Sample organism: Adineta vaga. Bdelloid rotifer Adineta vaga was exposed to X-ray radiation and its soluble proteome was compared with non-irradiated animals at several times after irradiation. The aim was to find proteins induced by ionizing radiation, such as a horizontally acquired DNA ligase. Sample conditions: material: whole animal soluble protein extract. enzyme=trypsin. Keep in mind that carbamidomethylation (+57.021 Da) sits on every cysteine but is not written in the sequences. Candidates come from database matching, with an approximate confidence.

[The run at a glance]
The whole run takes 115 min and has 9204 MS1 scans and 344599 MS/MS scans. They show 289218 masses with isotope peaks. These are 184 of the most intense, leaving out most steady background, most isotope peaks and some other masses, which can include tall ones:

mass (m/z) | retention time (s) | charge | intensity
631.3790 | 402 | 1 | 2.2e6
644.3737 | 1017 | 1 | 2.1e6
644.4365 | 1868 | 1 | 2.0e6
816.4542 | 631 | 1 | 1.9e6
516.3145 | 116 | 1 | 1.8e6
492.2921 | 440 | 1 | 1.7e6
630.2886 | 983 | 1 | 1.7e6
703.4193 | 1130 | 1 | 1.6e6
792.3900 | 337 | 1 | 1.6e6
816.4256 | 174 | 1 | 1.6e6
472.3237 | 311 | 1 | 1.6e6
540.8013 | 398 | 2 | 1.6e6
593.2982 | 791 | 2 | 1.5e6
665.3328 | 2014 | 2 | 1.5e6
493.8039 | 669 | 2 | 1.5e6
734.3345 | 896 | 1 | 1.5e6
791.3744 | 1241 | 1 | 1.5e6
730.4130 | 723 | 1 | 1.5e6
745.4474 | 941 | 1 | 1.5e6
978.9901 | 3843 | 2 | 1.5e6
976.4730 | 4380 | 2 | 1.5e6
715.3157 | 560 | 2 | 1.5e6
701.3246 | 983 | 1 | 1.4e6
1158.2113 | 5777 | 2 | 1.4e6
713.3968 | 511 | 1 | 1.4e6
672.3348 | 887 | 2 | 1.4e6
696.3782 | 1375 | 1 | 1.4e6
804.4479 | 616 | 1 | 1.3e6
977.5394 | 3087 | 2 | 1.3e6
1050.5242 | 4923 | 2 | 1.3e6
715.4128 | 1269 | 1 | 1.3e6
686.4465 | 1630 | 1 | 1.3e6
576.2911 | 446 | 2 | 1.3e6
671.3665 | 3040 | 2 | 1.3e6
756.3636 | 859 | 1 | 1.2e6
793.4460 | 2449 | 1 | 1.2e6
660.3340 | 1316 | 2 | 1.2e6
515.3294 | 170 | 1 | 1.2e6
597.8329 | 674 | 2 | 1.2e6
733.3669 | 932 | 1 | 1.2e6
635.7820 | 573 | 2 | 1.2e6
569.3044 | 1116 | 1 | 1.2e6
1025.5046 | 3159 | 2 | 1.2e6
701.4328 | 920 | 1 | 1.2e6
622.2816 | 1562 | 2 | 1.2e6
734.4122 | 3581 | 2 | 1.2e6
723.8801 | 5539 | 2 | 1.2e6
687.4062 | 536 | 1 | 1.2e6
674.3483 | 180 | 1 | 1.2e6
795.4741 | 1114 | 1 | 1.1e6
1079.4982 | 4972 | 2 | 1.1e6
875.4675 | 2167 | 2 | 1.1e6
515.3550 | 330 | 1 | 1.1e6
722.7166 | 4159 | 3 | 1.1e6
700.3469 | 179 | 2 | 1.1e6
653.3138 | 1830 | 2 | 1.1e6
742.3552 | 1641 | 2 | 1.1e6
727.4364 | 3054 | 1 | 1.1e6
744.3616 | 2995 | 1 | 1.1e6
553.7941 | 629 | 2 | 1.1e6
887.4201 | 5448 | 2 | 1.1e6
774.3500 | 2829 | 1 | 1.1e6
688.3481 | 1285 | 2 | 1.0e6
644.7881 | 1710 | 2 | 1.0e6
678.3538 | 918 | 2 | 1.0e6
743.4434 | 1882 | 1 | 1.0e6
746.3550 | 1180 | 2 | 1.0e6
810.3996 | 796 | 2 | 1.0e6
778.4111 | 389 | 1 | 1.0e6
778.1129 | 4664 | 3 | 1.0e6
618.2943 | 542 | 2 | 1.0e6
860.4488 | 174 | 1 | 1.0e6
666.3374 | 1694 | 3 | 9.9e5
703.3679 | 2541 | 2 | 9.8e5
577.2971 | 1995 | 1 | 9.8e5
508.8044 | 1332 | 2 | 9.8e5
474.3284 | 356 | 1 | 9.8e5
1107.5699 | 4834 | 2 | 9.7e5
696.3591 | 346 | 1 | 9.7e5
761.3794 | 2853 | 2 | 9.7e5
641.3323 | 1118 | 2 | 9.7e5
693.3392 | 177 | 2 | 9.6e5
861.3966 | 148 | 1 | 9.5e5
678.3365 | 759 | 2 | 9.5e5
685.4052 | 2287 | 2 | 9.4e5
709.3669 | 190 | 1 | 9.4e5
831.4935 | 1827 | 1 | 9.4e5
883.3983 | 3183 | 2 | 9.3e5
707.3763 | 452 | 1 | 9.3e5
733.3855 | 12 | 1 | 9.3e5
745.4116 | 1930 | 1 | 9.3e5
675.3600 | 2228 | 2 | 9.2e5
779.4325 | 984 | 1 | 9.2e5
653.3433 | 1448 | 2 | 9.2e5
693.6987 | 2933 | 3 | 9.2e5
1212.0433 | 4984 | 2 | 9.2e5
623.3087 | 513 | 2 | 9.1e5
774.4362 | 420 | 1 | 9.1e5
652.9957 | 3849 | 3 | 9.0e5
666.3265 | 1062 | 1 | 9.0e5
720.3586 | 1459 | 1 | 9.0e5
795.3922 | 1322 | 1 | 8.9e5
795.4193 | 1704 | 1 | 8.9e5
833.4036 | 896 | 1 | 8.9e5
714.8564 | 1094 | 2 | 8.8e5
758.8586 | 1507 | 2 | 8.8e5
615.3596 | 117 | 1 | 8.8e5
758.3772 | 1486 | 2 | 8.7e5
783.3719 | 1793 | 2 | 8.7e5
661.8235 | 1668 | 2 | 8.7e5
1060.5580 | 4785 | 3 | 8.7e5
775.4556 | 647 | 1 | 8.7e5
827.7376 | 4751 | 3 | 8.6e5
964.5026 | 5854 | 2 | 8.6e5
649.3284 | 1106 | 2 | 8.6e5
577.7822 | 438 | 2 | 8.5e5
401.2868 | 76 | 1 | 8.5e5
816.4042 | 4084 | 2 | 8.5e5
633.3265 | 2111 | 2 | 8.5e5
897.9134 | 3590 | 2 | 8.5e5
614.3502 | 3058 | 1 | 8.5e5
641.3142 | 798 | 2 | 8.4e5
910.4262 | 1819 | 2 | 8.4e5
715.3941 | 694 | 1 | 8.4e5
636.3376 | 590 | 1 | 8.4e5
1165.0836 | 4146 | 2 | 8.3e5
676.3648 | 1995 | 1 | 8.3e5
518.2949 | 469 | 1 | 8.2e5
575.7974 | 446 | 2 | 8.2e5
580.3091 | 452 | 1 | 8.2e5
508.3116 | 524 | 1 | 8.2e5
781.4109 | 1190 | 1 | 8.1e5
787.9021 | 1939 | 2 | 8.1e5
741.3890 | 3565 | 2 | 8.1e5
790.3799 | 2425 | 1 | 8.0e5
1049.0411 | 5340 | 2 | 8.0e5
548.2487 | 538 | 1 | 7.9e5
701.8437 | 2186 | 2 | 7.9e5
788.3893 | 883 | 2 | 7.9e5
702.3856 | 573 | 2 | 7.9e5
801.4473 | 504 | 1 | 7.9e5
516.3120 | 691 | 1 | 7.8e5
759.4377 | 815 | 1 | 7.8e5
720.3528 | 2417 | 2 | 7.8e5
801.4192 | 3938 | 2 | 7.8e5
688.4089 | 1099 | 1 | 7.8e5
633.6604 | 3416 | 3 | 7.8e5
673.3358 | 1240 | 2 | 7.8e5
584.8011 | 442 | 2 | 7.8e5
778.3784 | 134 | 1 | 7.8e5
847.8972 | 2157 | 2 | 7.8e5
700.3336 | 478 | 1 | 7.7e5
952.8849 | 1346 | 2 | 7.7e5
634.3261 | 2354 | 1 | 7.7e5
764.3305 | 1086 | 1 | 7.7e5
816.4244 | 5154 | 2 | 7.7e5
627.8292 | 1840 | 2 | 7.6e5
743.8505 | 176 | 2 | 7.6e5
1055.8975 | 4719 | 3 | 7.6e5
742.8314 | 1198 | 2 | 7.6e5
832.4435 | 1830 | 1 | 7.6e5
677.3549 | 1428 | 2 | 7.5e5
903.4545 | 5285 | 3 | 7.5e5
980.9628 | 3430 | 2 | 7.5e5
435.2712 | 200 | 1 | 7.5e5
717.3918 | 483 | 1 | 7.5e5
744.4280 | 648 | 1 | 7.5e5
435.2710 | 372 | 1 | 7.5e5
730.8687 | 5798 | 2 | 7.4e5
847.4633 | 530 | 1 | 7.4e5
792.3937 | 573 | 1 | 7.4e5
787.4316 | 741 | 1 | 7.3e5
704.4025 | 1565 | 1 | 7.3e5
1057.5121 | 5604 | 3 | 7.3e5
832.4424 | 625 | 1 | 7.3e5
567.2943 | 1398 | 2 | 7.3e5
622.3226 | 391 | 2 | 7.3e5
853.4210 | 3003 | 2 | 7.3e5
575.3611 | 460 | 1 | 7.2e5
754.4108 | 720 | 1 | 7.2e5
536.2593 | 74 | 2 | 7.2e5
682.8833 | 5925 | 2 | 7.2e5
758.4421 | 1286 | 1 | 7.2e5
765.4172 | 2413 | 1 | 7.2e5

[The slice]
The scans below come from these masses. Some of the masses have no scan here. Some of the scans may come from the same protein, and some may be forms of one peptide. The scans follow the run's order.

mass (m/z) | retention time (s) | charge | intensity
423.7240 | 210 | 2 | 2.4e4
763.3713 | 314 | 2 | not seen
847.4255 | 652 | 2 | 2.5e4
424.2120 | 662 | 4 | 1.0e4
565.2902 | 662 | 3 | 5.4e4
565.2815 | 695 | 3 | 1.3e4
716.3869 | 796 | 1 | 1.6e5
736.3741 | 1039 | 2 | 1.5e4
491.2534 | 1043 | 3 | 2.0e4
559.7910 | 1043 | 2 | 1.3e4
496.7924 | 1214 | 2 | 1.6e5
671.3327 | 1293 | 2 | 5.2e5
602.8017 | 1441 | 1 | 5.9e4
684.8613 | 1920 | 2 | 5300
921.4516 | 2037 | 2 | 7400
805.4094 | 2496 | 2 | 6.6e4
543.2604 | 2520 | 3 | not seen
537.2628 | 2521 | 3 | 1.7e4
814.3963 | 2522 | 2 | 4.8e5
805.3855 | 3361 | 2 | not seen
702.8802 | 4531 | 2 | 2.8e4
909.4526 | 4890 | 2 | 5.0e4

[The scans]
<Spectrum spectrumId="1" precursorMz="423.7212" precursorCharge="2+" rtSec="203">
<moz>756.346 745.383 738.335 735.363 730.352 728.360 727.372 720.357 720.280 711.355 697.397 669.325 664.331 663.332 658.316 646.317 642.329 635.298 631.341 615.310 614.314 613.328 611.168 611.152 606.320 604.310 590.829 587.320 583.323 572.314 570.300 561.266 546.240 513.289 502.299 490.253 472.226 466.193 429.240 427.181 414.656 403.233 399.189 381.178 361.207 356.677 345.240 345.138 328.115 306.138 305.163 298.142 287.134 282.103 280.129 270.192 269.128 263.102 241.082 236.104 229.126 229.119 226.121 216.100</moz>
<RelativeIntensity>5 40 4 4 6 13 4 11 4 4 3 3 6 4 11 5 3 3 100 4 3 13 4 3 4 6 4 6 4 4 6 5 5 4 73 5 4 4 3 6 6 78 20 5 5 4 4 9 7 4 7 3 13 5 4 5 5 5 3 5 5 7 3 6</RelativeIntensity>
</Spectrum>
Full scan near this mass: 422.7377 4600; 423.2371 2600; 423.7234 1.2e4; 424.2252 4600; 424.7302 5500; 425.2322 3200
Top candidate: TNEVVER (prob. 75%)
From: Triosephosphate isomerase (EDS130_LOCUS6446, A0A813UXW9, Adineta ricciae), if the peptide is right
Identified fragments:
- y3, 403.23
- y4, 502.30
- y5, 631.34
- y6, 745.38
- b2, 216.10
- b3, 345.14
- y2-NH3, 287.13
- y5-H2O, 613.33
- y5-NH3, 614.31
- y6-H2O, 727.37
- y6-NH3, 728.36
- b3-NH3, 328.12
- b4-NH3, 427.18
- internal EV, 229.12

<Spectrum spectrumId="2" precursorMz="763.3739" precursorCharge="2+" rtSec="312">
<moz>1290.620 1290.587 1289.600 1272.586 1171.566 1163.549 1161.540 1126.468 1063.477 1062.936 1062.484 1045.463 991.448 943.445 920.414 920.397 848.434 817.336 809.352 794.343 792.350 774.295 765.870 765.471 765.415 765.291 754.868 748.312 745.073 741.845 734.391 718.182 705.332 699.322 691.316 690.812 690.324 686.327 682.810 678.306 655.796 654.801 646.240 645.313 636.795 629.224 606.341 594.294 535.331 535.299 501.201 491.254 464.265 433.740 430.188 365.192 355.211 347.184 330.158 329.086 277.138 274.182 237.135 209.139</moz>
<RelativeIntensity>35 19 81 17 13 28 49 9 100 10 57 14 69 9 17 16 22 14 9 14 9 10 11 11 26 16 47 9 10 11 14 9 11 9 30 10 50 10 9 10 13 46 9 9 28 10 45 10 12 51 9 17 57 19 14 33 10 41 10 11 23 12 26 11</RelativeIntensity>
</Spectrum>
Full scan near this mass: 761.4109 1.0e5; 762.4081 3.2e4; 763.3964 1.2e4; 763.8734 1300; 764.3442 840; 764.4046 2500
Top candidate: HVQVAAQNCYHAK (prob. 99%)
From: Triosephosphate isomerase (EDS130_LOCUS6446, A0A813UXW9, Adineta ricciae)
Identified fragments:
- y3, 355.21
- y5, 678.31
- y6, 792.35
- y7, 920.40
- y8, 991.45
- y9, 1062.48
- y10, 1161.54
- y11, 1289.60
- y11++, 645.31
- b2, 237.14
- b3, 365.19
- b4, 464.27
- b5, 535.30
- b6, 606.34
- b7, 734.39
- b8, 848.43
- b11++, 654.80
- b12++, 690.32
- y9-NH3, 1045.46
- y11-NH3, 1272.59
- y11-NH3++, 636.80
- y12-NH3++, 686.33
- b3-H2O, 347.18
- b11-H2O, 1290.59
- a2, 209.14
- precursor-NH3++, 754.87

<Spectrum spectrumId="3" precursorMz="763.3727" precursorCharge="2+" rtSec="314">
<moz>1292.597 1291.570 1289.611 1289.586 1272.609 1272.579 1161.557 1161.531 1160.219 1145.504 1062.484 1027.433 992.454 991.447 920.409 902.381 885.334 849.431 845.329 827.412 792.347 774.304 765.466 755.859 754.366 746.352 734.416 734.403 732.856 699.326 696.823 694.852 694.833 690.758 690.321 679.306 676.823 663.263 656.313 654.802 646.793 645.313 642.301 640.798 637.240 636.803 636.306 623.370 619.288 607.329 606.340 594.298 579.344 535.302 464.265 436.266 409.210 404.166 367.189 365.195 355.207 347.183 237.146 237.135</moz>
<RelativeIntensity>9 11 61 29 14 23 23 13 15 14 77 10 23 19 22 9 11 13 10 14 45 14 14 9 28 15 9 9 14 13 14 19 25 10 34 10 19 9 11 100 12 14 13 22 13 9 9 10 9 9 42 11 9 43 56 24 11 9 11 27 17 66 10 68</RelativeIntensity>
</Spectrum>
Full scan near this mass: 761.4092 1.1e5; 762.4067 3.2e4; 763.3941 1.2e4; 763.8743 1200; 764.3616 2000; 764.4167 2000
Same precursor as scan 2 and at about the same time. Shared peaks include that scan's y3, y6, y7, y8, y9, y10, y11 and y11++.
Top candidate: HVQVAAQNCYHAK (prob. 99%)
From: Triosephosphate isomerase (EDS130_LOCUS6446, A0A813UXW9, Adineta ricciae)
Identified fragments:
- y3, 355.21
- y6, 792.35
- y7, 920.41
- y8, 991.45
- y9, 1062.48
- y10, 1161.56
- y11, 1289.61
- y11++, 645.31
- b2, 237.14
- b3, 365.20
- b4, 464.27
- b5, 535.30
- b6, 606.34
- b7, 734.40
- b11++, 654.80
- b12++, 690.32
- y11-NH3, 1272.58
- y11-NH3++, 636.80
- b3-H2O, 347.18
- b11-NH3, 1291.57
- a4, 436.27
- precursor-H2O++, 754.37
- y8 isotope, 992.45

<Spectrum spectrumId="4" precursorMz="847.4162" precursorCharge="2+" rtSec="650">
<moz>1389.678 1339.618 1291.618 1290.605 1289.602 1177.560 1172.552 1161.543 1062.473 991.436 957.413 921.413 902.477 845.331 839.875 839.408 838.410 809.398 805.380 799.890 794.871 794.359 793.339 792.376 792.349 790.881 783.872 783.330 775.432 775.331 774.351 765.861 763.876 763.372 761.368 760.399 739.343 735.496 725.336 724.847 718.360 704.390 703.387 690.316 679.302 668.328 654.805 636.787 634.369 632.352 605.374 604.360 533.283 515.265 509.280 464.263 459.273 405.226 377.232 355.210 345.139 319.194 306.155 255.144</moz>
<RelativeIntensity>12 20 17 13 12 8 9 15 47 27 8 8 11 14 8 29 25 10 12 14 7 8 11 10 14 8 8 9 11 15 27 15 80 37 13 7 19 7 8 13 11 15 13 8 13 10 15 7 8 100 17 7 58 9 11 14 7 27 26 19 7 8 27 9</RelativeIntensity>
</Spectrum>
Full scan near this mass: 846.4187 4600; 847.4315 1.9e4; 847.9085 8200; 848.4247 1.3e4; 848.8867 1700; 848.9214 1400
Compared with scan 2, this peptide measures about 168.08 Da heavier. Recurring here: scan 2's y3, y6, y8, y9, y10 and y11. Shifted by that mass: that scan's b2 to 405.23 (b4 here), b3 to 533.28 (b5 here), b4 to 632.35 (b6 here), b5 to 703.39 (b7 here), b7 to 902.48 (b9 here).
Top candidate: PAHVQVAAQNCYHAK (prob. 99%)
From: Triosephosphate isomerase (EDS130_LOCUS6446, A0A813UXW9, Adineta ricciae)
Identified fragments:
- y3, 355.21
- y6, 792.35
- y8, 991.44
- y9, 1062.47
- y10, 1161.54
- y11, 1289.60
- y13++, 763.37
- b3, 306.16
- b4, 405.23
- b5, 533.28
- b6, 632.35
- b7, 703.39
- b9, 902.48
- b12, 1339.62
- b14++, 774.35
- y11-NH3++, 636.79
- b5-H2O, 515.27
- a6, 604.36
- precursor-H2O++, 838.41
- internal HVQV, 464.26
- y11 isotope, 1290.61
- y11 2nd isotope, 1291.62

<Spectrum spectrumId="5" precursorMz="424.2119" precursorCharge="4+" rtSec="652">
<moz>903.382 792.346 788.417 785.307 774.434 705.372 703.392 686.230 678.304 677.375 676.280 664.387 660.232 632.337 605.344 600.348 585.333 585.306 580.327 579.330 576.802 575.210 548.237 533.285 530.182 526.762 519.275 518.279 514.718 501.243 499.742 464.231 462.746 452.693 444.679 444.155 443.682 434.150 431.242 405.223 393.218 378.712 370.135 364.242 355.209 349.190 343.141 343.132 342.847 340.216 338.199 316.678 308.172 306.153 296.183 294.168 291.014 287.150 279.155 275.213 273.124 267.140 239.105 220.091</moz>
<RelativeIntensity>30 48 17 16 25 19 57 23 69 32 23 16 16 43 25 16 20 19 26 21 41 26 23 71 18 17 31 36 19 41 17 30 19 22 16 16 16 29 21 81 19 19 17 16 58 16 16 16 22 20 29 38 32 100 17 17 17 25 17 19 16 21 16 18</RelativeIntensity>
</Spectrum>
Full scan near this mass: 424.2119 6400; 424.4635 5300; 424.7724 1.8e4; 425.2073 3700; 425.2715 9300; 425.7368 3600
The same neutral mass as scan 4, at another charge and at about the same time. Shared peaks include scan 4's b3, b4, b5, b7, y3 and y6.
Top candidate: PAHVQVAAQNCYHAK (prob. 99%)
From: Triosephosphate isomerase (EDS130_LOCUS6446, A0A813UXW9, Adineta ricciae)
Identified fragments:
- y3, 355.21
- y4, 518.28
- y5, 678.30
- y6, 792.35
- b3, 306.15
- b4, 405.22
- b5, 533.29
- b5++, 267.14
- b6++, 316.68
- b7, 703.39
- b8, 774.43
- y4-NH3, 501.24
- y7-NH3, 903.38
- b6-NH3++, 308.17
- b8-H2O++, 378.71

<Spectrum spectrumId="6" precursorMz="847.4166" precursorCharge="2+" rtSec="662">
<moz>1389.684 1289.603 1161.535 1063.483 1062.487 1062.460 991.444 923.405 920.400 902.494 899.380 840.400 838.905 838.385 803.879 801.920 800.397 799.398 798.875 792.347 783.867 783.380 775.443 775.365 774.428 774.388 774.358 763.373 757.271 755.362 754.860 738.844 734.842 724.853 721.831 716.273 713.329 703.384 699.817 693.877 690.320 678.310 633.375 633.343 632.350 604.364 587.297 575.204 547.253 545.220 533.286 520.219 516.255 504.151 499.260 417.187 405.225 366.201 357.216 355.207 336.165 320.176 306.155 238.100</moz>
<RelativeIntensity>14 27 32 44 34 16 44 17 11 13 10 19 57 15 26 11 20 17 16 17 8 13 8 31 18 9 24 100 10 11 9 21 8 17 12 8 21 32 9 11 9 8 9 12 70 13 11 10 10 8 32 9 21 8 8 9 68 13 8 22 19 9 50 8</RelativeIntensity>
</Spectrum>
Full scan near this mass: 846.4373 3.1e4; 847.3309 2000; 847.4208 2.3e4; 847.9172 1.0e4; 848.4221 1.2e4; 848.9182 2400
The same neutral mass as scan 5, at another charge and at about the same time. Recurring here: that scan's b3, b4, b5, b7, b8, y3, y5 and y6.
Top candidate: PAHVQVAAQNCYHAK (prob. 99%)
From: Triosephosphate isomerase (EDS130_LOCUS6446, A0A813UXW9, Adineta ricciae)
Identified fragments:
- y3, 355.21
- y5, 678.31
- y6, 792.35
- y7, 920.40
- y8, 991.44
- y9, 1062.49
- y10, 1161.54
- y11, 1289.60
- y13++, 763.37
- y14++, 798.88
- b3, 306.16
- b4, 405.23
- b5, 533.29
- b6, 632.35
- b7, 703.38
- b8, 774.43
- b9, 902.49
- b13++, 738.84
- b14++, 774.36
- y13-NH3++, 754.86
- b5-NH3, 516.26
- precursor-NH3++, 838.91
- internal NCYH, 575.20
- y13-NH3++ isotope, 755.36
- y9 isotope, 1063.48

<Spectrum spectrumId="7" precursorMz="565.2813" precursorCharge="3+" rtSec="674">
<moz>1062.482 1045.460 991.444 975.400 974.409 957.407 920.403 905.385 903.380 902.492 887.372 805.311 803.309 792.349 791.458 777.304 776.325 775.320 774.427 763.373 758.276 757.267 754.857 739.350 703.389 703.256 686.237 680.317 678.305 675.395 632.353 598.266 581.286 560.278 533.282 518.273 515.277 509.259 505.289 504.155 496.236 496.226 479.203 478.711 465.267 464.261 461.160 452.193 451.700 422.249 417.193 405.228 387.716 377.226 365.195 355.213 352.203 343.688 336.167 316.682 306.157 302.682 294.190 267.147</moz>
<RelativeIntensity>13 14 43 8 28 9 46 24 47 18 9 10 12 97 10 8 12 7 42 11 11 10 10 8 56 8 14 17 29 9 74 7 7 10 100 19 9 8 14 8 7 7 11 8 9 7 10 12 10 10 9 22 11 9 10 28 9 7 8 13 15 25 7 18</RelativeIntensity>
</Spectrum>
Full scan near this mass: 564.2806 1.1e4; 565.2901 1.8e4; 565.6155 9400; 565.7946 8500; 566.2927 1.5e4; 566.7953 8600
The same neutral mass as scan 6, at another charge and at about the same time. Recurring here: that scan's b9, y3, y5, y6, y7, y8, y9 and y13++.
Top candidate: PAHVQVAAQNCYHAK (prob. 99%)
From: Triosephosphate isomerase (EDS130_LOCUS6446, A0A813UXW9, Adineta ricciae)
Identified fragments:
- y3, 355.21
- y4, 518.27
- y5, 678.31
- y6, 792.35
- y7, 920.40
- y8, 991.44
- y8++, 496.23
- y9, 1062.48
- y10++, 581.29
- y13++, 763.37
- b3, 306.16
- b4, 405.23
- b5, 533.28
- b5++, 267.15
- b6, 632.35
- b6++, 316.68
- b7, 703.39
- b7++, 352.20
- b8, 774.43
- b8++, 387.72
- b9, 902.49
- y6-NH3, 775.32
- y7-NH3, 903.38
- y7-NH3++, 452.19
- y8-NH3, 974.41
- y9-NH3, 1045.46
- y13-NH3++, 754.86
- b5-H2O, 515.28
- b7-NH3++, 343.69
- a5, 505.29
- a7, 675.40
- internal HVQ, 365.20
- internal CYH, 461.16
- internal HVQV, 464.26

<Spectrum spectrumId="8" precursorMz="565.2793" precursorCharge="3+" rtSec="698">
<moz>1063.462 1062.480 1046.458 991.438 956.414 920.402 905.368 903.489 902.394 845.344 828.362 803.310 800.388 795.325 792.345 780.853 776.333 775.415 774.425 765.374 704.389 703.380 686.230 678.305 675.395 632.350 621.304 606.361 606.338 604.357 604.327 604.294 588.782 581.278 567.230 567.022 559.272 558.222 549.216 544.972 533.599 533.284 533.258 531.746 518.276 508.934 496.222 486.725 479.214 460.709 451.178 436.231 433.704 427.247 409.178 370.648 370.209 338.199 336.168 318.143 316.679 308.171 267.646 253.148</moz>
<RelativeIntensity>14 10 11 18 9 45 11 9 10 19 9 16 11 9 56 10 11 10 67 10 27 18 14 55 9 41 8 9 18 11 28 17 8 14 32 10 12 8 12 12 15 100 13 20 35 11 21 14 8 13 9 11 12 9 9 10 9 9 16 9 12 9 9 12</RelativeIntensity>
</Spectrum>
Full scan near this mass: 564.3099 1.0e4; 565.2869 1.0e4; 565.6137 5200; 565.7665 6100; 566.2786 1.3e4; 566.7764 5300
Same neutral mass as scan 4, in a different charge state. Shared peaks include that scan's b5, b6, b7, y6, y8 and y9.
Top candidate: PAHVQVAAQNCYHAK (prob. 99%)
From: Triosephosphate isomerase (EDS130_LOCUS6446, A0A813UXW9, Adineta ricciae)
Identified fragments:
- y4, 518.28
- y5, 678.31
- y6, 792.35
- y7, 920.40
- y7++, 460.71
- y8, 991.44
- y8++, 496.22
- y9, 1062.48
- y9++, 531.75
- y10++, 581.28
- b5, 533.28
- b6, 632.35
- b6++, 316.68
- b7, 703.38
- b8, 774.43
- b11++, 588.78
- b6-NH3++, 308.17
- a6, 604.36
- a7, 675.40
- precursor-H2O+++, 559.27
- internal QVAA, 370.21
- internal AHVQ, 436.23

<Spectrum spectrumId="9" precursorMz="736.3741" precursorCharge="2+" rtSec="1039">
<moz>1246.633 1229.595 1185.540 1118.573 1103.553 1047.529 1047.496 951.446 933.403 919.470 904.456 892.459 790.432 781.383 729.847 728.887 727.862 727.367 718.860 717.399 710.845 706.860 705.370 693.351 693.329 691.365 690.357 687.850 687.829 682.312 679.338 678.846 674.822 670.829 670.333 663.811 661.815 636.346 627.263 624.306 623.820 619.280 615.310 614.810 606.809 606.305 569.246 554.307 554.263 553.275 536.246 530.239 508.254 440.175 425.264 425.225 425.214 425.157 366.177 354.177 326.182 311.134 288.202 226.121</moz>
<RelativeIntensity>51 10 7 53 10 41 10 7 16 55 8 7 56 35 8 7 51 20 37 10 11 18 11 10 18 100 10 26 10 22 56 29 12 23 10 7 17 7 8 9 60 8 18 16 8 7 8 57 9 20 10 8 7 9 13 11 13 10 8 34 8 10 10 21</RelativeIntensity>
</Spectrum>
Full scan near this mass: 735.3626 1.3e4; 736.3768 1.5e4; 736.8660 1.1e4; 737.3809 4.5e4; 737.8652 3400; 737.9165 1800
Top candidate: PQQAQEVHEHLR (prob. 99%)
From: Triosephosphate isomerase (EDS130_LOCUS6446, A0A813UXW9, Adineta ricciae)
Identified fragments:
- y2, 288.20
- y3, 425.26
- y4, 554.31
- y5, 691.37
- y6, 790.43
- y7, 919.47
- y8, 1047.53
- y9, 1118.57
- y10, 1246.63
- y10++, 623.82
- y11++, 687.85
- b2, 226.12
- b3, 354.18
- b4, 425.21
- b5, 553.28
- b6, 682.31
- b7, 781.38
- b9, 1047.50
- y10-NH3, 1229.60
- y10-H2O++, 614.81
- y10-NH3++, 615.31
- y11-H2O++, 678.85
- y11-NH3++, 679.34
- b5-NH3, 536.25
- a3, 326.18
- precursor-H2O++, 727.37
- precursor-NH3++, 727.86
- internal EVH, 366.18

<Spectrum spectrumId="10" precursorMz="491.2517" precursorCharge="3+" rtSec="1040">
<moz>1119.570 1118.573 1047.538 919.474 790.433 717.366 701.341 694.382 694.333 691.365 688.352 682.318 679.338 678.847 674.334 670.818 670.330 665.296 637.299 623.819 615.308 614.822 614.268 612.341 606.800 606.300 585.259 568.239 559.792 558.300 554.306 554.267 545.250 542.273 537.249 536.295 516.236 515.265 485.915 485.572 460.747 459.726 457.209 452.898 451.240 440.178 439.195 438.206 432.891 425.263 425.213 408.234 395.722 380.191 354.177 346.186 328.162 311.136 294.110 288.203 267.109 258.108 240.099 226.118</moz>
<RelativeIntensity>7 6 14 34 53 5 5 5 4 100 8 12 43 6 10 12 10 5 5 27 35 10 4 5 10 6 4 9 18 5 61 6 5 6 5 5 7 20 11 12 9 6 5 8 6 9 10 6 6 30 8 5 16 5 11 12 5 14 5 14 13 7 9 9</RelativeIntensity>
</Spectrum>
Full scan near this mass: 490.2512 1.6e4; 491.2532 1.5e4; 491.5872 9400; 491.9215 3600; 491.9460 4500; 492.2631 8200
Same neutral mass as scan 9, in a different charge state and at about the same time. Shared peaks include scan 9's y3, y4, y5, y6, y7, y8, y9 and y10++.
Top candidate: PQQAQEVHEHLR (prob. 99%)
From: Triosephosphate isomerase (EDS130_LOCUS6446, A0A813UXW9, Adineta ricciae)
Identified fragments:
- y2, 288.20
- y3, 425.26
- y4, 554.31
- y5, 691.37
- y5++, 346.19
- y6, 790.43
- y6++, 395.72
- y7, 919.47
- y8, 1047.54
- y9, 1118.57
- y9++, 559.79
- y10++, 623.82
- b2, 226.12
- b3, 354.18
- b4, 425.21
- b6, 682.32
- b8++, 459.73
- y3-NH3, 408.23
- y4-H2O, 536.30
- y5-NH3, 674.33
- y7-H2O++, 451.24
- y8-H2O++, 515.27
- y10-NH3++, 615.31
- y11-H2O++, 678.85
- y11-NH3++, 679.34
- b6-NH3, 665.30
- precursor-NH3+++, 485.57
- internal QE-H2O, 240.10
- internal QE, 258.11
- internal HE, 267.11
- internal QQA, 328.16
- internal EHL, 380.19
- y9 isotope, 1119.57

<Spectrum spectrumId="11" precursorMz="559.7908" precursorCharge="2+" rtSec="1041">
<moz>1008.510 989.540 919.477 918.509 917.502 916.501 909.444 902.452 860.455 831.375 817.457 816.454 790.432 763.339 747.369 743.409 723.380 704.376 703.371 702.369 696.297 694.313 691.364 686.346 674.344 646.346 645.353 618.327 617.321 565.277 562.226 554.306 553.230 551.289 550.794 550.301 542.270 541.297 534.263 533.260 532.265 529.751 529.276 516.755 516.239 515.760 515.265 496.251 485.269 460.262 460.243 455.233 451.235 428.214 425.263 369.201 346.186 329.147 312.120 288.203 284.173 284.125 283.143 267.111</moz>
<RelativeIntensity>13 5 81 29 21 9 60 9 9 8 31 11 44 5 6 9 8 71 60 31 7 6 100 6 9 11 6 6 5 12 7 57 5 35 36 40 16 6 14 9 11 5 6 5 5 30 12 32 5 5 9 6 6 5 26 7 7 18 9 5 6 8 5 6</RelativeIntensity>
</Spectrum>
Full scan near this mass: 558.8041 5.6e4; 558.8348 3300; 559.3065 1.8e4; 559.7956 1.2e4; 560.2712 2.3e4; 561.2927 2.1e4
Against scan 10, the neutral mass is about 353.17 Da lighter. The two peak together, so the shorter may have broken off the longer in the ion source. Recurring here: that scan's y2, y3, y4, y5, y5++, y6 and y7. Shifted by that mass, divided by the ion's charge: that scan's b6 to 329.15 (b3 here), b8++ to 283.14 (b5++ here).
Top candidate: AQEVHEHLR (prob. 99%)
From: Triosephosphate isomerase (EDS130_LOCUS6446, A0A813UXW9, Adineta ricciae)
Identified fragments:
- y2, 288.20
- y3, 425.26
- y4, 554.31
- y5, 691.36
- y5++, 346.19
- y6, 790.43
- y7, 919.48
- y7++, 460.24
- b3, 329.15
- b4, 428.21
- b5, 565.28
- b5++, 283.14
- b6, 694.31
- b7, 831.38
- y5-NH3, 674.34
- y7-NH3, 902.45
- y7-H2O++, 451.24
- y8-H2O++, 515.27
- y8-NH3++, 515.76
- b3-NH3, 312.12
- internal HE, 267.11

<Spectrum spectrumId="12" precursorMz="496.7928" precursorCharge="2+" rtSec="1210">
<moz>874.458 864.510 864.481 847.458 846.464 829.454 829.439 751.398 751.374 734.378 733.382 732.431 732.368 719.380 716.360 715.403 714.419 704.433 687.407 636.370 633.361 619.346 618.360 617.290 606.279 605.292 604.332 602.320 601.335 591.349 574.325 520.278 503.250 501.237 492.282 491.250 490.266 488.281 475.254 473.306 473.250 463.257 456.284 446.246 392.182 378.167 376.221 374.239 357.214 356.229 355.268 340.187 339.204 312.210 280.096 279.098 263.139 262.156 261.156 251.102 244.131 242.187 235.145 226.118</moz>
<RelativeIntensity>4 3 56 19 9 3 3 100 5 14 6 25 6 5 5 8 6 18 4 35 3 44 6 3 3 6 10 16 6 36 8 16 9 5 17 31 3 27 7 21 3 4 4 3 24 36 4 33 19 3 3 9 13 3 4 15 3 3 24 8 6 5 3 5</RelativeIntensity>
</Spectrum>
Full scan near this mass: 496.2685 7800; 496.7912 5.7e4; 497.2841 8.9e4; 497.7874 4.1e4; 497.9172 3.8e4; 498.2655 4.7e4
Top candidate: KIDYVLNK (prob. 99%)
From: Triosephosphate isomerase (EDS130_LOCUS6446, A0A813UXW9, Adineta ricciae)
Identified fragments:
- y2, 261.16
- y3, 374.24
- y4, 473.31
- y5, 636.37
- y6, 751.40
- y7, 864.48
- b2, 242.19
- b3, 357.21
- b4, 520.28
- b5, 619.35
- b6, 732.43
- b7, 846.46
- y2-NH3, 244.13
- y3-H2O, 356.23
- y4-NH3, 456.28
- y6-H2O, 733.38
- y6-NH3, 734.38
- y7-NH3, 847.46
- b3-H2O, 339.20
- b3-NH3, 340.19
- b4-NH3, 503.25
- b5-H2O, 601.34
- b5-NH3, 602.32
- b6-H2O, 714.42
- b6-NH3, 715.40
- b7-NH3, 829.44
- a4, 492.28
- a5, 591.35
- a6, 704.43
- precursor-NH3++, 488.28
- internal YV-CO, 235.15
- internal DY-CO, 251.10
- internal YV, 263.14
- internal DY, 279.10
- internal YVL, 376.22
- internal DYV, 378.17
- internal IDY, 392.18
- internal YVLN, 490.27
- internal IDYV, 491.25

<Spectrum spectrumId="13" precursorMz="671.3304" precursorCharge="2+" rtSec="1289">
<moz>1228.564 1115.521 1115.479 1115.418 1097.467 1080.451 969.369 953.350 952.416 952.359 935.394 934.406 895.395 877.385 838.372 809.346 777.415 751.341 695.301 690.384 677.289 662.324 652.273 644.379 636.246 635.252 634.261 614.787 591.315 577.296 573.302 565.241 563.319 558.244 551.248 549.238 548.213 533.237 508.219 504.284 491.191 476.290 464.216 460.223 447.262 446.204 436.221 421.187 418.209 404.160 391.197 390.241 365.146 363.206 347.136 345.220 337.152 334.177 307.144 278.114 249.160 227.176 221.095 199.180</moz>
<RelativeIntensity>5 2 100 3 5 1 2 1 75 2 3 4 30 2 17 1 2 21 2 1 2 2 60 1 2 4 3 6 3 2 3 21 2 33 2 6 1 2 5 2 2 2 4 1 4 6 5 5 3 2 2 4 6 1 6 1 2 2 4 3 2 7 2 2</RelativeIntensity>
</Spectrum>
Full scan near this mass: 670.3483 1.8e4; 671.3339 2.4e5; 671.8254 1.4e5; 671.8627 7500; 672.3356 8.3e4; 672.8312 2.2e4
Top candidate: IIYGGSVSGSNCK (prob. 99%)
From: Triosephosphate isomerase (EDS130_LOCUS6446, A0A813UXW9, Adineta ricciae)
Identified fragments:
- y2, 307.14
- y3, 421.19
- y4, 508.22
- y5, 565.24
- y6, 652.27
- y7, 751.34
- y8, 838.37
- y9, 895.40
- y10, 952.42
- y11, 1115.48
- y11++, 558.24
- y12, 1228.56
- y12++, 614.79
- b2, 227.18
- b3, 390.24
- b4, 447.26
- b5, 504.28
- b6, 591.32
- b7, 690.38
- b8, 777.42
- y3-NH3, 404.16
- y4-NH3, 491.19
- y5-NH3, 548.21
- y6-H2O, 634.26
- y6-NH3, 635.25
- y9-H2O, 877.39
- y10-H2O, 934.41
- y10-NH3, 935.39
- y11-H2O, 1097.47
- y11-H2O++, 549.24
- b6-H2O, 573.30
- a2, 199.18
- a5, 476.29
- a6, 563.32
- precursor-H2O++, 662.32
- internal YGG, 278.11
- internal IYG, 334.18
- internal YGGS, 365.15
- internal IYGG, 391.20

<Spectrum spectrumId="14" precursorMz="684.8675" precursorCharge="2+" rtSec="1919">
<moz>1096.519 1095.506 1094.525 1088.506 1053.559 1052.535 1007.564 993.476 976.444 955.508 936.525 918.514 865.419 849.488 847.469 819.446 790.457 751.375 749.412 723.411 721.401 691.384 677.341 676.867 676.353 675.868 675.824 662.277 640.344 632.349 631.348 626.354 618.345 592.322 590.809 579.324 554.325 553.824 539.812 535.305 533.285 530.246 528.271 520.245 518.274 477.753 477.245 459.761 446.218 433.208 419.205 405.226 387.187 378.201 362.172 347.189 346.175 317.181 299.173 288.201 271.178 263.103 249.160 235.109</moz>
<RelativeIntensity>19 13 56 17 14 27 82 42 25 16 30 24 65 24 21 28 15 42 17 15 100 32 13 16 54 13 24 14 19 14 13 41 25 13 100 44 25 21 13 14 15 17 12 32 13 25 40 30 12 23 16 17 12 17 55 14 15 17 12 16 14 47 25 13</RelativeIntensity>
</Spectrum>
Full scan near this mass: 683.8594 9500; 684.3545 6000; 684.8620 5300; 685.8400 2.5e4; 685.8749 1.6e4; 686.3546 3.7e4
Top candidate: DFVASKPAHVQVA (prob. 99%)
From: Triosephosphate isomerase (EDS130_LOCUS6446, A0A813UXW9, Adineta ricciae)
Identified fragments:
- y3, 317.18
- y7, 721.40
- y8, 849.49
- y9, 936.53
- y10, 1007.56
- y11++, 553.82
- b2, 263.10
- b3, 362.17
- b4, 433.21
- b5, 520.25
- b9++, 477.25
- b10, 1052.54
- b11++, 590.81
- b12++, 640.34
- y3-H2O, 299.17
- y9-H2O, 918.51
- y9-H2O++, 459.76
- y12-H2O++, 618.35
- b10-NH3++, 518.27
- b12-H2O++, 631.35
- a2, 235.11
- precursor-H2O++, 675.87
- precursor-NH3++, 676.35
- internal PAHV, 405.23
- internal PAHVQ, 533.29
- internal PAHVQV, 632.35
- y11++ isotope, 554.33

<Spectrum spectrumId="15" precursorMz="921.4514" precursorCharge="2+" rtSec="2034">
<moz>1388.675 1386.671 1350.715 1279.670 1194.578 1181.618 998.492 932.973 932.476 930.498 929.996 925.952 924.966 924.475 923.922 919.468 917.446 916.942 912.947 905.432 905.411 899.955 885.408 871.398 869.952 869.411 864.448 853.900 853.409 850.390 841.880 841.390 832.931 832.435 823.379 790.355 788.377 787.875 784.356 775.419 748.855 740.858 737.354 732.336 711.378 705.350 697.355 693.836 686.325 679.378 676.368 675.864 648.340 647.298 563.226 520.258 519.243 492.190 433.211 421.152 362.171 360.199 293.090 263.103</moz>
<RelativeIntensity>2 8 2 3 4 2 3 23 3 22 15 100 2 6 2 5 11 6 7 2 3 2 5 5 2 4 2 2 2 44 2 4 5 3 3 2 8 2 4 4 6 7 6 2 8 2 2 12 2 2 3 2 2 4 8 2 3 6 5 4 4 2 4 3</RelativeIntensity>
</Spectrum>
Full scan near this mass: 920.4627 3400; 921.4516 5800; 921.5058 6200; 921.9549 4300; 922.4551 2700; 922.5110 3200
Relative to scan 14, the neutral mass is about 473.17 Da heavier. The peaks in common include that scan's b2, b3 and b4. Moved by the same mass: that scan's y3 to 790.36 (y7 here), y7 to 1194.58 (y11 here).
Top candidate: DFVASKPAHVQVAAQNC (prob. 99%)
From: Triosephosphate isomerase (EDS130_LOCUS6446, A0A813UXW9, Adineta ricciae)
Identified fragments:
- y2, 293.09
- y3, 421.15
- y4, 492.19
- y5, 563.23
- y7, 790.36
- y11, 1194.58
- y13++, 705.35
- y14++, 740.86
- b2, 263.10
- b3, 362.17
- b4, 433.21
- b6, 648.34
- b12, 1279.67
- b13, 1350.72
- b13++, 675.86
- b14++, 711.38
- b15++, 775.42
- b16++, 832.44
- precursor-NH3++, 912.95
- b13++ isotope, 676.37
- b16++ isotope, 832.93

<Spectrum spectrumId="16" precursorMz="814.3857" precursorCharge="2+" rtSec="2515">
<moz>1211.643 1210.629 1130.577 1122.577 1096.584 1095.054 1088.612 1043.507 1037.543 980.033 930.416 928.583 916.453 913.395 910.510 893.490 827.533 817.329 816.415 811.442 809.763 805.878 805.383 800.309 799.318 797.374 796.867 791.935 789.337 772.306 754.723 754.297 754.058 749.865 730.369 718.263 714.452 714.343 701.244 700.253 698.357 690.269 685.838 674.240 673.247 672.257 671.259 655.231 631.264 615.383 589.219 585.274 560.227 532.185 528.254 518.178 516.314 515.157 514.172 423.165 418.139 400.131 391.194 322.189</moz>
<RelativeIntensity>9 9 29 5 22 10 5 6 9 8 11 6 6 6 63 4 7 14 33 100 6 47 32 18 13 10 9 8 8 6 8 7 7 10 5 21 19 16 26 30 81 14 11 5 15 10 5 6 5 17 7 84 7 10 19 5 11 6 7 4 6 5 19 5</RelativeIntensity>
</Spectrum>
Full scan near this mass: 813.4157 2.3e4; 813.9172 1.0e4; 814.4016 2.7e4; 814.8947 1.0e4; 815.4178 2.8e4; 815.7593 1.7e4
Top candidate: EAGCNWVILGHSER (prob. 99%)
From: Triosephosphate isomerase (EDS130_LOCUS6446, A0A813UXW9, Adineta ricciae)
Identified fragments:
- y3, 391.19
- y4, 528.25
- y5, 585.27
- y6, 698.36
- y7, 811.44
- y8, 910.51
- y9, 1096.58
- y10, 1210.63
- y11++, 685.84
- y12++, 714.34
- y13++, 749.87
- b4, 418.14
- b5, 532.19
- b6, 718.26
- b7, 817.33
- b8, 930.42
- b9, 1043.51
- y8-NH3, 893.49
- b4-H2O, 400.13
- b5-H2O, 514.17
- b5-NH3, 515.16
- b6-H2O, 700.25
- b6-NH3, 701.24
- b7-H2O, 799.32
- b7-NH3, 800.31
- b8-NH3, 913.40
- a6, 690.27
- a7, 789.34
- precursor-H2O++, 805.38
- precursor-NH3++, 805.88
- internal GCNW, 518.18
- internal CNWV, 560.23
- y10 isotope, 1211.64

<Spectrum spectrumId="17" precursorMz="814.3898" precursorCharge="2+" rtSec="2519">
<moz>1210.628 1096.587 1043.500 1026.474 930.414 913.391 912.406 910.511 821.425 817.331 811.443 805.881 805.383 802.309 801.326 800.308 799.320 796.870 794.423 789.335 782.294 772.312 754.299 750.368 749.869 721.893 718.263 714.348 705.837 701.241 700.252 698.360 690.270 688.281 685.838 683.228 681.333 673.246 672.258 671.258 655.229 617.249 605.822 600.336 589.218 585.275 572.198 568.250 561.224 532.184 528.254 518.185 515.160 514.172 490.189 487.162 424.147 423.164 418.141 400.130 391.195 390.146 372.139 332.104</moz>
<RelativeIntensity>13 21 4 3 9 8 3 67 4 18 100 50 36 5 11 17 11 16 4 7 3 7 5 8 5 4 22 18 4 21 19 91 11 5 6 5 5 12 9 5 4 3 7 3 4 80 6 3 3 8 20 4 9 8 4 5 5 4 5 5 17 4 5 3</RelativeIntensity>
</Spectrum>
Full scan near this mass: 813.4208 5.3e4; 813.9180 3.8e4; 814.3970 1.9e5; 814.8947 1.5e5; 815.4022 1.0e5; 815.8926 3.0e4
The same precursor as scan 16 and at about the same time. Shared peaks include scan 16's y6, y7, y8, y9, y10, y11++, y12++ and y13++.
Top candidate: EAGCNWVILGHSER (prob. 99%)
From: Triosephosphate isomerase (EDS130_LOCUS6446, A0A813UXW9, Adineta ricciae)
Identified fragments:
- y3, 391.20
- y4, 528.25
- y5, 585.28
- y6, 698.36
- y7, 811.44
- y8, 910.51
- y9, 1096.59
- y10, 1210.63
- y10++, 605.82
- y11++, 685.84
- y12++, 714.35
- y13++, 749.87
- b4, 418.14
- b5, 532.18
- b6, 718.26
- b7, 817.33
- b8, 930.41
- b9, 1043.50
- y5-NH3, 568.25
- y6-NH3, 681.33
- y7-NH3, 794.42
- y12-NH3++, 705.84
- b4-H2O, 400.13
- b5-H2O, 514.17
- b5-NH3, 515.16
- b6-H2O, 700.25
- b6-NH3, 701.24
- b7-H2O, 799.32
- b7-NH3, 800.31
- b8-H2O, 912.41
- b8-NH3, 913.39
- b9-NH3, 1026.47
- a4, 390.15
- a6, 690.27
- a7, 789.34
- precursor-H2O++, 805.38
- precursor-NH3++, 805.88
- internal GCN, 332.10
- internal GCNW, 518.19
- y13++ isotope, 750.37

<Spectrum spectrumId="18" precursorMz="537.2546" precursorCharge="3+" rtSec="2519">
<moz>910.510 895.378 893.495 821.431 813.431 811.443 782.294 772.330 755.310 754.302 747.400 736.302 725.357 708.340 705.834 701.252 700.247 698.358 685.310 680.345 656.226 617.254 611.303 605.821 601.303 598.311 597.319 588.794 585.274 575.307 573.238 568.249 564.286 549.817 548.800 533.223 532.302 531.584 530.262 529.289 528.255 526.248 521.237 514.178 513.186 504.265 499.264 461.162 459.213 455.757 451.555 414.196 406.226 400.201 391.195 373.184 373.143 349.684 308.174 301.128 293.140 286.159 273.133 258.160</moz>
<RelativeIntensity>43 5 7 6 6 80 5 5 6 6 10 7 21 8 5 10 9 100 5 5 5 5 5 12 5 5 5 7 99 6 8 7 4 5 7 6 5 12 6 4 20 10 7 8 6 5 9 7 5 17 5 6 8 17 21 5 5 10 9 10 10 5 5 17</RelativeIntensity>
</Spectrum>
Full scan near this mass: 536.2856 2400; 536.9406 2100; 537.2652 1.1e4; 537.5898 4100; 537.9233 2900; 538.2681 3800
Relative to scan 16, this peptide measures about 18.01 Da lighter. Recurring here: that scan's y3, y4, y5, y6, y7 and y8. Shifted by that mass: that scan's b5 to 514.18, b6 to 700.25.
Top candidate: [Glu->pyro-Glu]-EAGCNWVILGHSER (prob. 70%)
From: Triosephosphate isomerase (EDS130_LOCUS6446, A0A813UXW9, Adineta ricciae), if the peptide is right
Identified fragments:
- y3, 391.20
- y4, 528.26
- y5, 585.27
- y5++, 293.14
- y6, 698.36
- y6++, 349.68
- y7, 811.44
- y7++, 406.23
- y8, 910.51
- y8++, 455.76
- y9++, 548.80
- y10++, 605.82
- b5, 514.18
- b6, 700.25
- y3-H2O, 373.18
- y5-NH3, 568.25
- y6-H2O, 680.35
- y8-NH3, 893.50
- y12-NH3++, 705.83
- b7-NH3, 782.29
- b8-NH3, 895.38
- precursor-NH3+++, 531.58
- internal NW-CO, 273.13
- internal NW, 301.13
- internal LGH, 308.17
- internal NWV, 400.20
- internal CNW, 461.16

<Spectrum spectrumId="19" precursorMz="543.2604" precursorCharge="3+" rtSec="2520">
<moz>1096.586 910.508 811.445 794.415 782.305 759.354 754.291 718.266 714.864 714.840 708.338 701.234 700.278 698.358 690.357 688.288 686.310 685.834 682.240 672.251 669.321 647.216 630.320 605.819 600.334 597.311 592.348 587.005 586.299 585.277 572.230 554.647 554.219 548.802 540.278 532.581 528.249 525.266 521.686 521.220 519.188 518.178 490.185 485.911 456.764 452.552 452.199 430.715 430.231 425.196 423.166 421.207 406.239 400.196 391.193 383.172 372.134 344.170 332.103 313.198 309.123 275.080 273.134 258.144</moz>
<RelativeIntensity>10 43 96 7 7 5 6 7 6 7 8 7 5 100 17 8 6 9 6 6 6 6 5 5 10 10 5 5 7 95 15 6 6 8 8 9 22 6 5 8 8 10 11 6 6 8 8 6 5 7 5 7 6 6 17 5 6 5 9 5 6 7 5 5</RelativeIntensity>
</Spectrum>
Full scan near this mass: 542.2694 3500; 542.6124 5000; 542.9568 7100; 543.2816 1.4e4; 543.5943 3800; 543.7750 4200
Same neutral mass as scan 16, at another charge and at about the same time. Recurring here: scan 16's y3, y4, y5, y6, y7, y8, y9 and y11++.
Top candidate: EAGCNWVILGHSER (prob. 99%)
From: Triosephosphate isomerase (EDS130_LOCUS6446, A0A813UXW9, Adineta ricciae)
Identified fragments:
- y3, 391.19
- y4, 528.25
- y5, 585.28
- y6, 698.36
- y7, 811.45
- y8, 910.51
- y9, 1096.59
- y9++, 548.80
- y10++, 605.82
- y11++, 685.83
- b6, 718.27
- y7-NH3, 794.42
- y9-NH3++, 540.28
- y10-NH3++, 597.31
- b6-NH3, 701.23
- internal CN, 275.08
- internal GCN, 332.10
- internal NWV, 400.20
- internal GCNW, 518.18

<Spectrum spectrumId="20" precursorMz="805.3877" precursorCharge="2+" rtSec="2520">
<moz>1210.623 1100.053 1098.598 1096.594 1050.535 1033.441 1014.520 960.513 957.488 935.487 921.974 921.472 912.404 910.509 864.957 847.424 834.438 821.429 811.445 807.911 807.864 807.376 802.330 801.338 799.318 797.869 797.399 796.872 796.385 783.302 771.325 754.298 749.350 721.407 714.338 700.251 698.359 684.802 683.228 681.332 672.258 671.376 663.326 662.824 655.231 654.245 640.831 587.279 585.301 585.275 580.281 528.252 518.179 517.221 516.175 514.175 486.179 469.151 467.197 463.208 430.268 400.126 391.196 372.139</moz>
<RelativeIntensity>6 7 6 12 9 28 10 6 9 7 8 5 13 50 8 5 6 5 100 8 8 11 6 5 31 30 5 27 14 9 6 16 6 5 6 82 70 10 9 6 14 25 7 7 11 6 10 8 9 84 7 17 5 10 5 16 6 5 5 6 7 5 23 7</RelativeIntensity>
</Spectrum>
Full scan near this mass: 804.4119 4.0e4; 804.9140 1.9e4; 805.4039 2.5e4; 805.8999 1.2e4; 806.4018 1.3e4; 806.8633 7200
Against scan 16, the neutral mass is about 18.00 Da lighter. Shared peaks include scan 16's y4, y5, y6, y7, y8, y9, y10 and y12++. Moved by the same mass: scan 16's b6 to 700.25, b7 to 799.32, b8 to 912.40.
Top candidate: [Glu->pyro-Glu]-EAGCNWVILGHSER (prob. 75%)
From: Triosephosphate isomerase (EDS130_LOCUS6446, A0A813UXW9, Adineta ricciae), if the peptide is right
Identified fragments:
- y3, 391.20
- y4, 528.25
- y5, 585.28
- y6, 698.36
- y7, 811.45
- y8, 910.51
- y9, 1096.59
- y10, 1210.62
- y12++, 714.34
- b4, 400.13
- b5, 514.18
- b6, 700.25
- b7, 799.32
- b8, 912.40
- y6-NH3, 681.33
- b6-NH3, 683.23
- a5, 486.18
- a6, 672.26
- a7, 771.33
- precursor-H2O++, 796.39
- precursor-NH3++, 796.87
- internal GCNW, 518.18

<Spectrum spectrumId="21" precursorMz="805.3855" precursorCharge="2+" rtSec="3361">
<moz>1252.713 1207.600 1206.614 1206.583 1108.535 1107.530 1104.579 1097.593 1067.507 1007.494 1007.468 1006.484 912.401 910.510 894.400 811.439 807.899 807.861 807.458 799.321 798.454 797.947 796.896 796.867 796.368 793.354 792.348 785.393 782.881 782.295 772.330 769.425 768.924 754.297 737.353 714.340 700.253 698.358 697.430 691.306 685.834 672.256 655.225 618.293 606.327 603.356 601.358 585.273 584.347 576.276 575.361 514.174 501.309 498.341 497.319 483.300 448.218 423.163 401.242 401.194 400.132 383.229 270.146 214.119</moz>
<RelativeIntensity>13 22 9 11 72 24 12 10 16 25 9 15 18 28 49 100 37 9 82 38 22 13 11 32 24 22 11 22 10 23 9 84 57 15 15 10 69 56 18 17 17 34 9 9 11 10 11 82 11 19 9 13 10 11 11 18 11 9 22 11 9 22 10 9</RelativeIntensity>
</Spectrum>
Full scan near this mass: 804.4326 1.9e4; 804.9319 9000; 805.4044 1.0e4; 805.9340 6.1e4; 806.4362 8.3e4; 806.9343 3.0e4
Compared with scan 16, the neutral mass is about 18.00 Da lighter. Recurring here: that scan's y5, y6, y7, y8, y11++ and y12++. Shifted by that mass: scan 16's b4 to 400.13, b5 to 514.17, b6 to 700.25, b7 to 799.32, b8 to 912.40.
Top candidate: [Glu->pyro-Glu]-EAGCNWVILGHSER (prob. 75%)
From: Triosephosphate isomerase (EDS130_LOCUS6446, A0A813UXW9, Adineta ricciae), if the peptide is right
Identified fragments:
- y5, 585.27
- y6, 698.36
- y7, 811.44
- y8, 910.51
- y11++, 685.83
- y12++, 714.34
- b4, 400.13
- b5, 514.17
- b6, 700.25
- b7, 799.32
- b8, 912.40
- b7-NH3, 782.30
- b8-H2O, 894.40
- b9-H2O, 1007.47
- a6, 672.26
- precursor-H2O++, 796.37
- precursor-NH3++, 796.87

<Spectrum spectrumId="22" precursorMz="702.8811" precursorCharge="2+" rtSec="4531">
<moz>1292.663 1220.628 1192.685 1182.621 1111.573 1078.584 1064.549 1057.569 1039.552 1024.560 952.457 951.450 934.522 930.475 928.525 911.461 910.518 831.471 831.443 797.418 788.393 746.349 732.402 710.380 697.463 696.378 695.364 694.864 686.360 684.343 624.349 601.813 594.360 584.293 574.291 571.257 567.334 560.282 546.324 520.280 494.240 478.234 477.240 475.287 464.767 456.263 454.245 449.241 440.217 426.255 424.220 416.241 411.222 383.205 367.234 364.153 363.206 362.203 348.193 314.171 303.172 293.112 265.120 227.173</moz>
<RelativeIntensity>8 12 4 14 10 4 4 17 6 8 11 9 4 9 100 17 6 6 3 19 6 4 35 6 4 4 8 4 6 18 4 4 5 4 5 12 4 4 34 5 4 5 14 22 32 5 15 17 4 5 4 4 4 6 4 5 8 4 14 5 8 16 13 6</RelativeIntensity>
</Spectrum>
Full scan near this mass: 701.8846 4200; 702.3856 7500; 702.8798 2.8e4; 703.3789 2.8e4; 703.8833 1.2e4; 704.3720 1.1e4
Top candidate: IAYEPVWAIGTGK (prob. 99%)
From: Triosephosphate isomerase (EDS130_LOCUS6446, A0A813UXW9, Adineta ricciae)
Identified fragments:
- y4, 362.20
- y5, 475.29
- y6, 546.32
- y7, 732.40
- y8, 831.47
- y8++, 416.24
- y9, 928.53
- y9++, 464.77
- y10, 1057.57
- y11, 1220.63
- b3, 348.19
- b4, 477.24
- b5, 574.29
- b8, 930.48
- y9-H2O, 910.52
- y10-H2O, 1039.55
- y10-H2O++, 520.28
- y11-H2O++, 601.81
- a4, 449.24
- internal YE-CO, 265.12
- internal YE, 293.11
- internal AYE, 364.15
- internal PVW, 383.21
- internal PVWA, 454.25
- internal PVWAIG, 624.35

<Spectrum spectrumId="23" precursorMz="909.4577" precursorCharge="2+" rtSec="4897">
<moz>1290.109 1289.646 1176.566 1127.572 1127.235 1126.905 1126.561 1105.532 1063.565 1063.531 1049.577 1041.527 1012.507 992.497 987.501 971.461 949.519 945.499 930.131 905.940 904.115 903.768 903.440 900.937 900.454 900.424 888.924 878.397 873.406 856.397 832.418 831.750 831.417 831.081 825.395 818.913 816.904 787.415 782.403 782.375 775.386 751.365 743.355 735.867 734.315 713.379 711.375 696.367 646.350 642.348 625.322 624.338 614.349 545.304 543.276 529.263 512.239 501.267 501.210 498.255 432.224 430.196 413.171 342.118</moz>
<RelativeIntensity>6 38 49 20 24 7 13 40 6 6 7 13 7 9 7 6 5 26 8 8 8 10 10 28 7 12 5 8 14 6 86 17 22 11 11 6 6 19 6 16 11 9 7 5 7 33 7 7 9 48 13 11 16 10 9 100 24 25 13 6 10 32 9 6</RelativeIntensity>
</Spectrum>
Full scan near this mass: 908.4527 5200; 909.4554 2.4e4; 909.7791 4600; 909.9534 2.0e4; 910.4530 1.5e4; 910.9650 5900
Top candidate: TDVNVIACIGETLQER (prob. 99%)
From: Triosephosphate isomerase (EDS130_LOCUS6446, A0A813UXW9, Adineta ricciae)
Identified fragments:
- y3, 432.22
- y4, 545.30
- y5, 646.35
- y6, 775.39
- y7, 832.42
- y8, 945.50
- y9, 1105.53
- y10, 1176.57
- y11, 1289.65
- b4, 430.20
- b5, 529.26
- b6, 642.35
- b7, 713.38
- b8, 873.41
- b4-NH3, 413.17
- b5-NH3, 512.24
- b6-H2O, 624.34
- b6-NH3, 625.32
- b7-NH3, 696.37
- b8-NH3, 856.40
- a5, 501.27
- a6, 614.35
- precursor-H2O++, 900.45
- precursor-NH3++, 900.94

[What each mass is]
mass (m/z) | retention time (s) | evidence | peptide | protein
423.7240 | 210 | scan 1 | TNEVVER (uncertain) | Triosephosphate isomerase (A0A813UXW9), if the peptide is right
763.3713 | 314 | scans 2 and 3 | HVQVAAQNCYHAK | Triosephosphate isomerase (A0A813UXW9)
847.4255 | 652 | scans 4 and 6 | PAHVQVAAQNCYHAK | Triosephosphate isomerase (A0A813UXW9)
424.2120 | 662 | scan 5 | PAHVQVAAQNCYHAK | Triosephosphate isomerase (A0A813UXW9)
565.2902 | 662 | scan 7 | PAHVQVAAQNCYHAK | Triosephosphate isomerase (A0A813UXW9)
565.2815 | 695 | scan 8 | PAHVQVAAQNCYHAK | Triosephosphate isomerase (A0A813UXW9)
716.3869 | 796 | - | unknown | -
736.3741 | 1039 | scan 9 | PQQAQEVHEHLR | Triosephosphate isomerase (A0A813UXW9)
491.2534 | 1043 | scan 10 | PQQAQEVHEHLR | Triosephosphate isomerase (A0A813UXW9)
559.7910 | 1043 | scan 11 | AQEVHEHLR | Triosephosphate isomerase (A0A813UXW9)
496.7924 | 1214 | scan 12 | KIDYVLNK | Triosephosphate isomerase (A0A813UXW9)
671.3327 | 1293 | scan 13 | IIYGGSVSGSNCK | Triosephosphate isomerase (A0A813UXW9)
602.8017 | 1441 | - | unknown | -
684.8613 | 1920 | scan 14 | DFVASKPAHVQVA | Triosephosphate isomerase (A0A813UXW9)
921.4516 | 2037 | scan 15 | DFVASKPAHVQVAAQNC | Triosephosphate isomerase (A0A813UXW9)
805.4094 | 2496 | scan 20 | [Glu->pyro-Glu]-EAGCNWVILGHSER (uncertain) | Triosephosphate isomerase (A0A813UXW9), if the peptide is right
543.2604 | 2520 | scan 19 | EAGCNWVILGHSER | Triosephosphate isomerase (A0A813UXW9)
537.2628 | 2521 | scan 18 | [Glu->pyro-Glu]-EAGCNWVILGHSER (uncertain) | Triosephosphate isomerase (A0A813UXW9), if the peptide is right
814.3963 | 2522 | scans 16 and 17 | EAGCNWVILGHSER | Triosephosphate isomerase (A0A813UXW9)
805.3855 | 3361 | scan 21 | [Glu->pyro-Glu]-EAGCNWVILGHSER (uncertain) | Triosephosphate isomerase (A0A813UXW9), if the peptide is right
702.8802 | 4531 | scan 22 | IAYEPVWAIGTGK | Triosephosphate isomerase (A0A813UXW9)
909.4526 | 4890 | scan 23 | TDVNVIACIGETLQER | Triosephosphate isomerase (A0A813UXW9)

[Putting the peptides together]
- Scans 2, 3, 4, 5, 6, 7, 8, 9, 10, 11, 12, 13, 14, 15, 16, 17, 19, 22 and 23: 11 peptides of Triosephosphate isomerase (EDS130_LOCUS6446, A0A813UXW9, Adineta ricciae). These scans cover residues 52-72, 87-100, 114-137, 167-179, 183-194 and 211-223 of its 254 residues. Scans 1, 18, 20 and 21 may belong here too.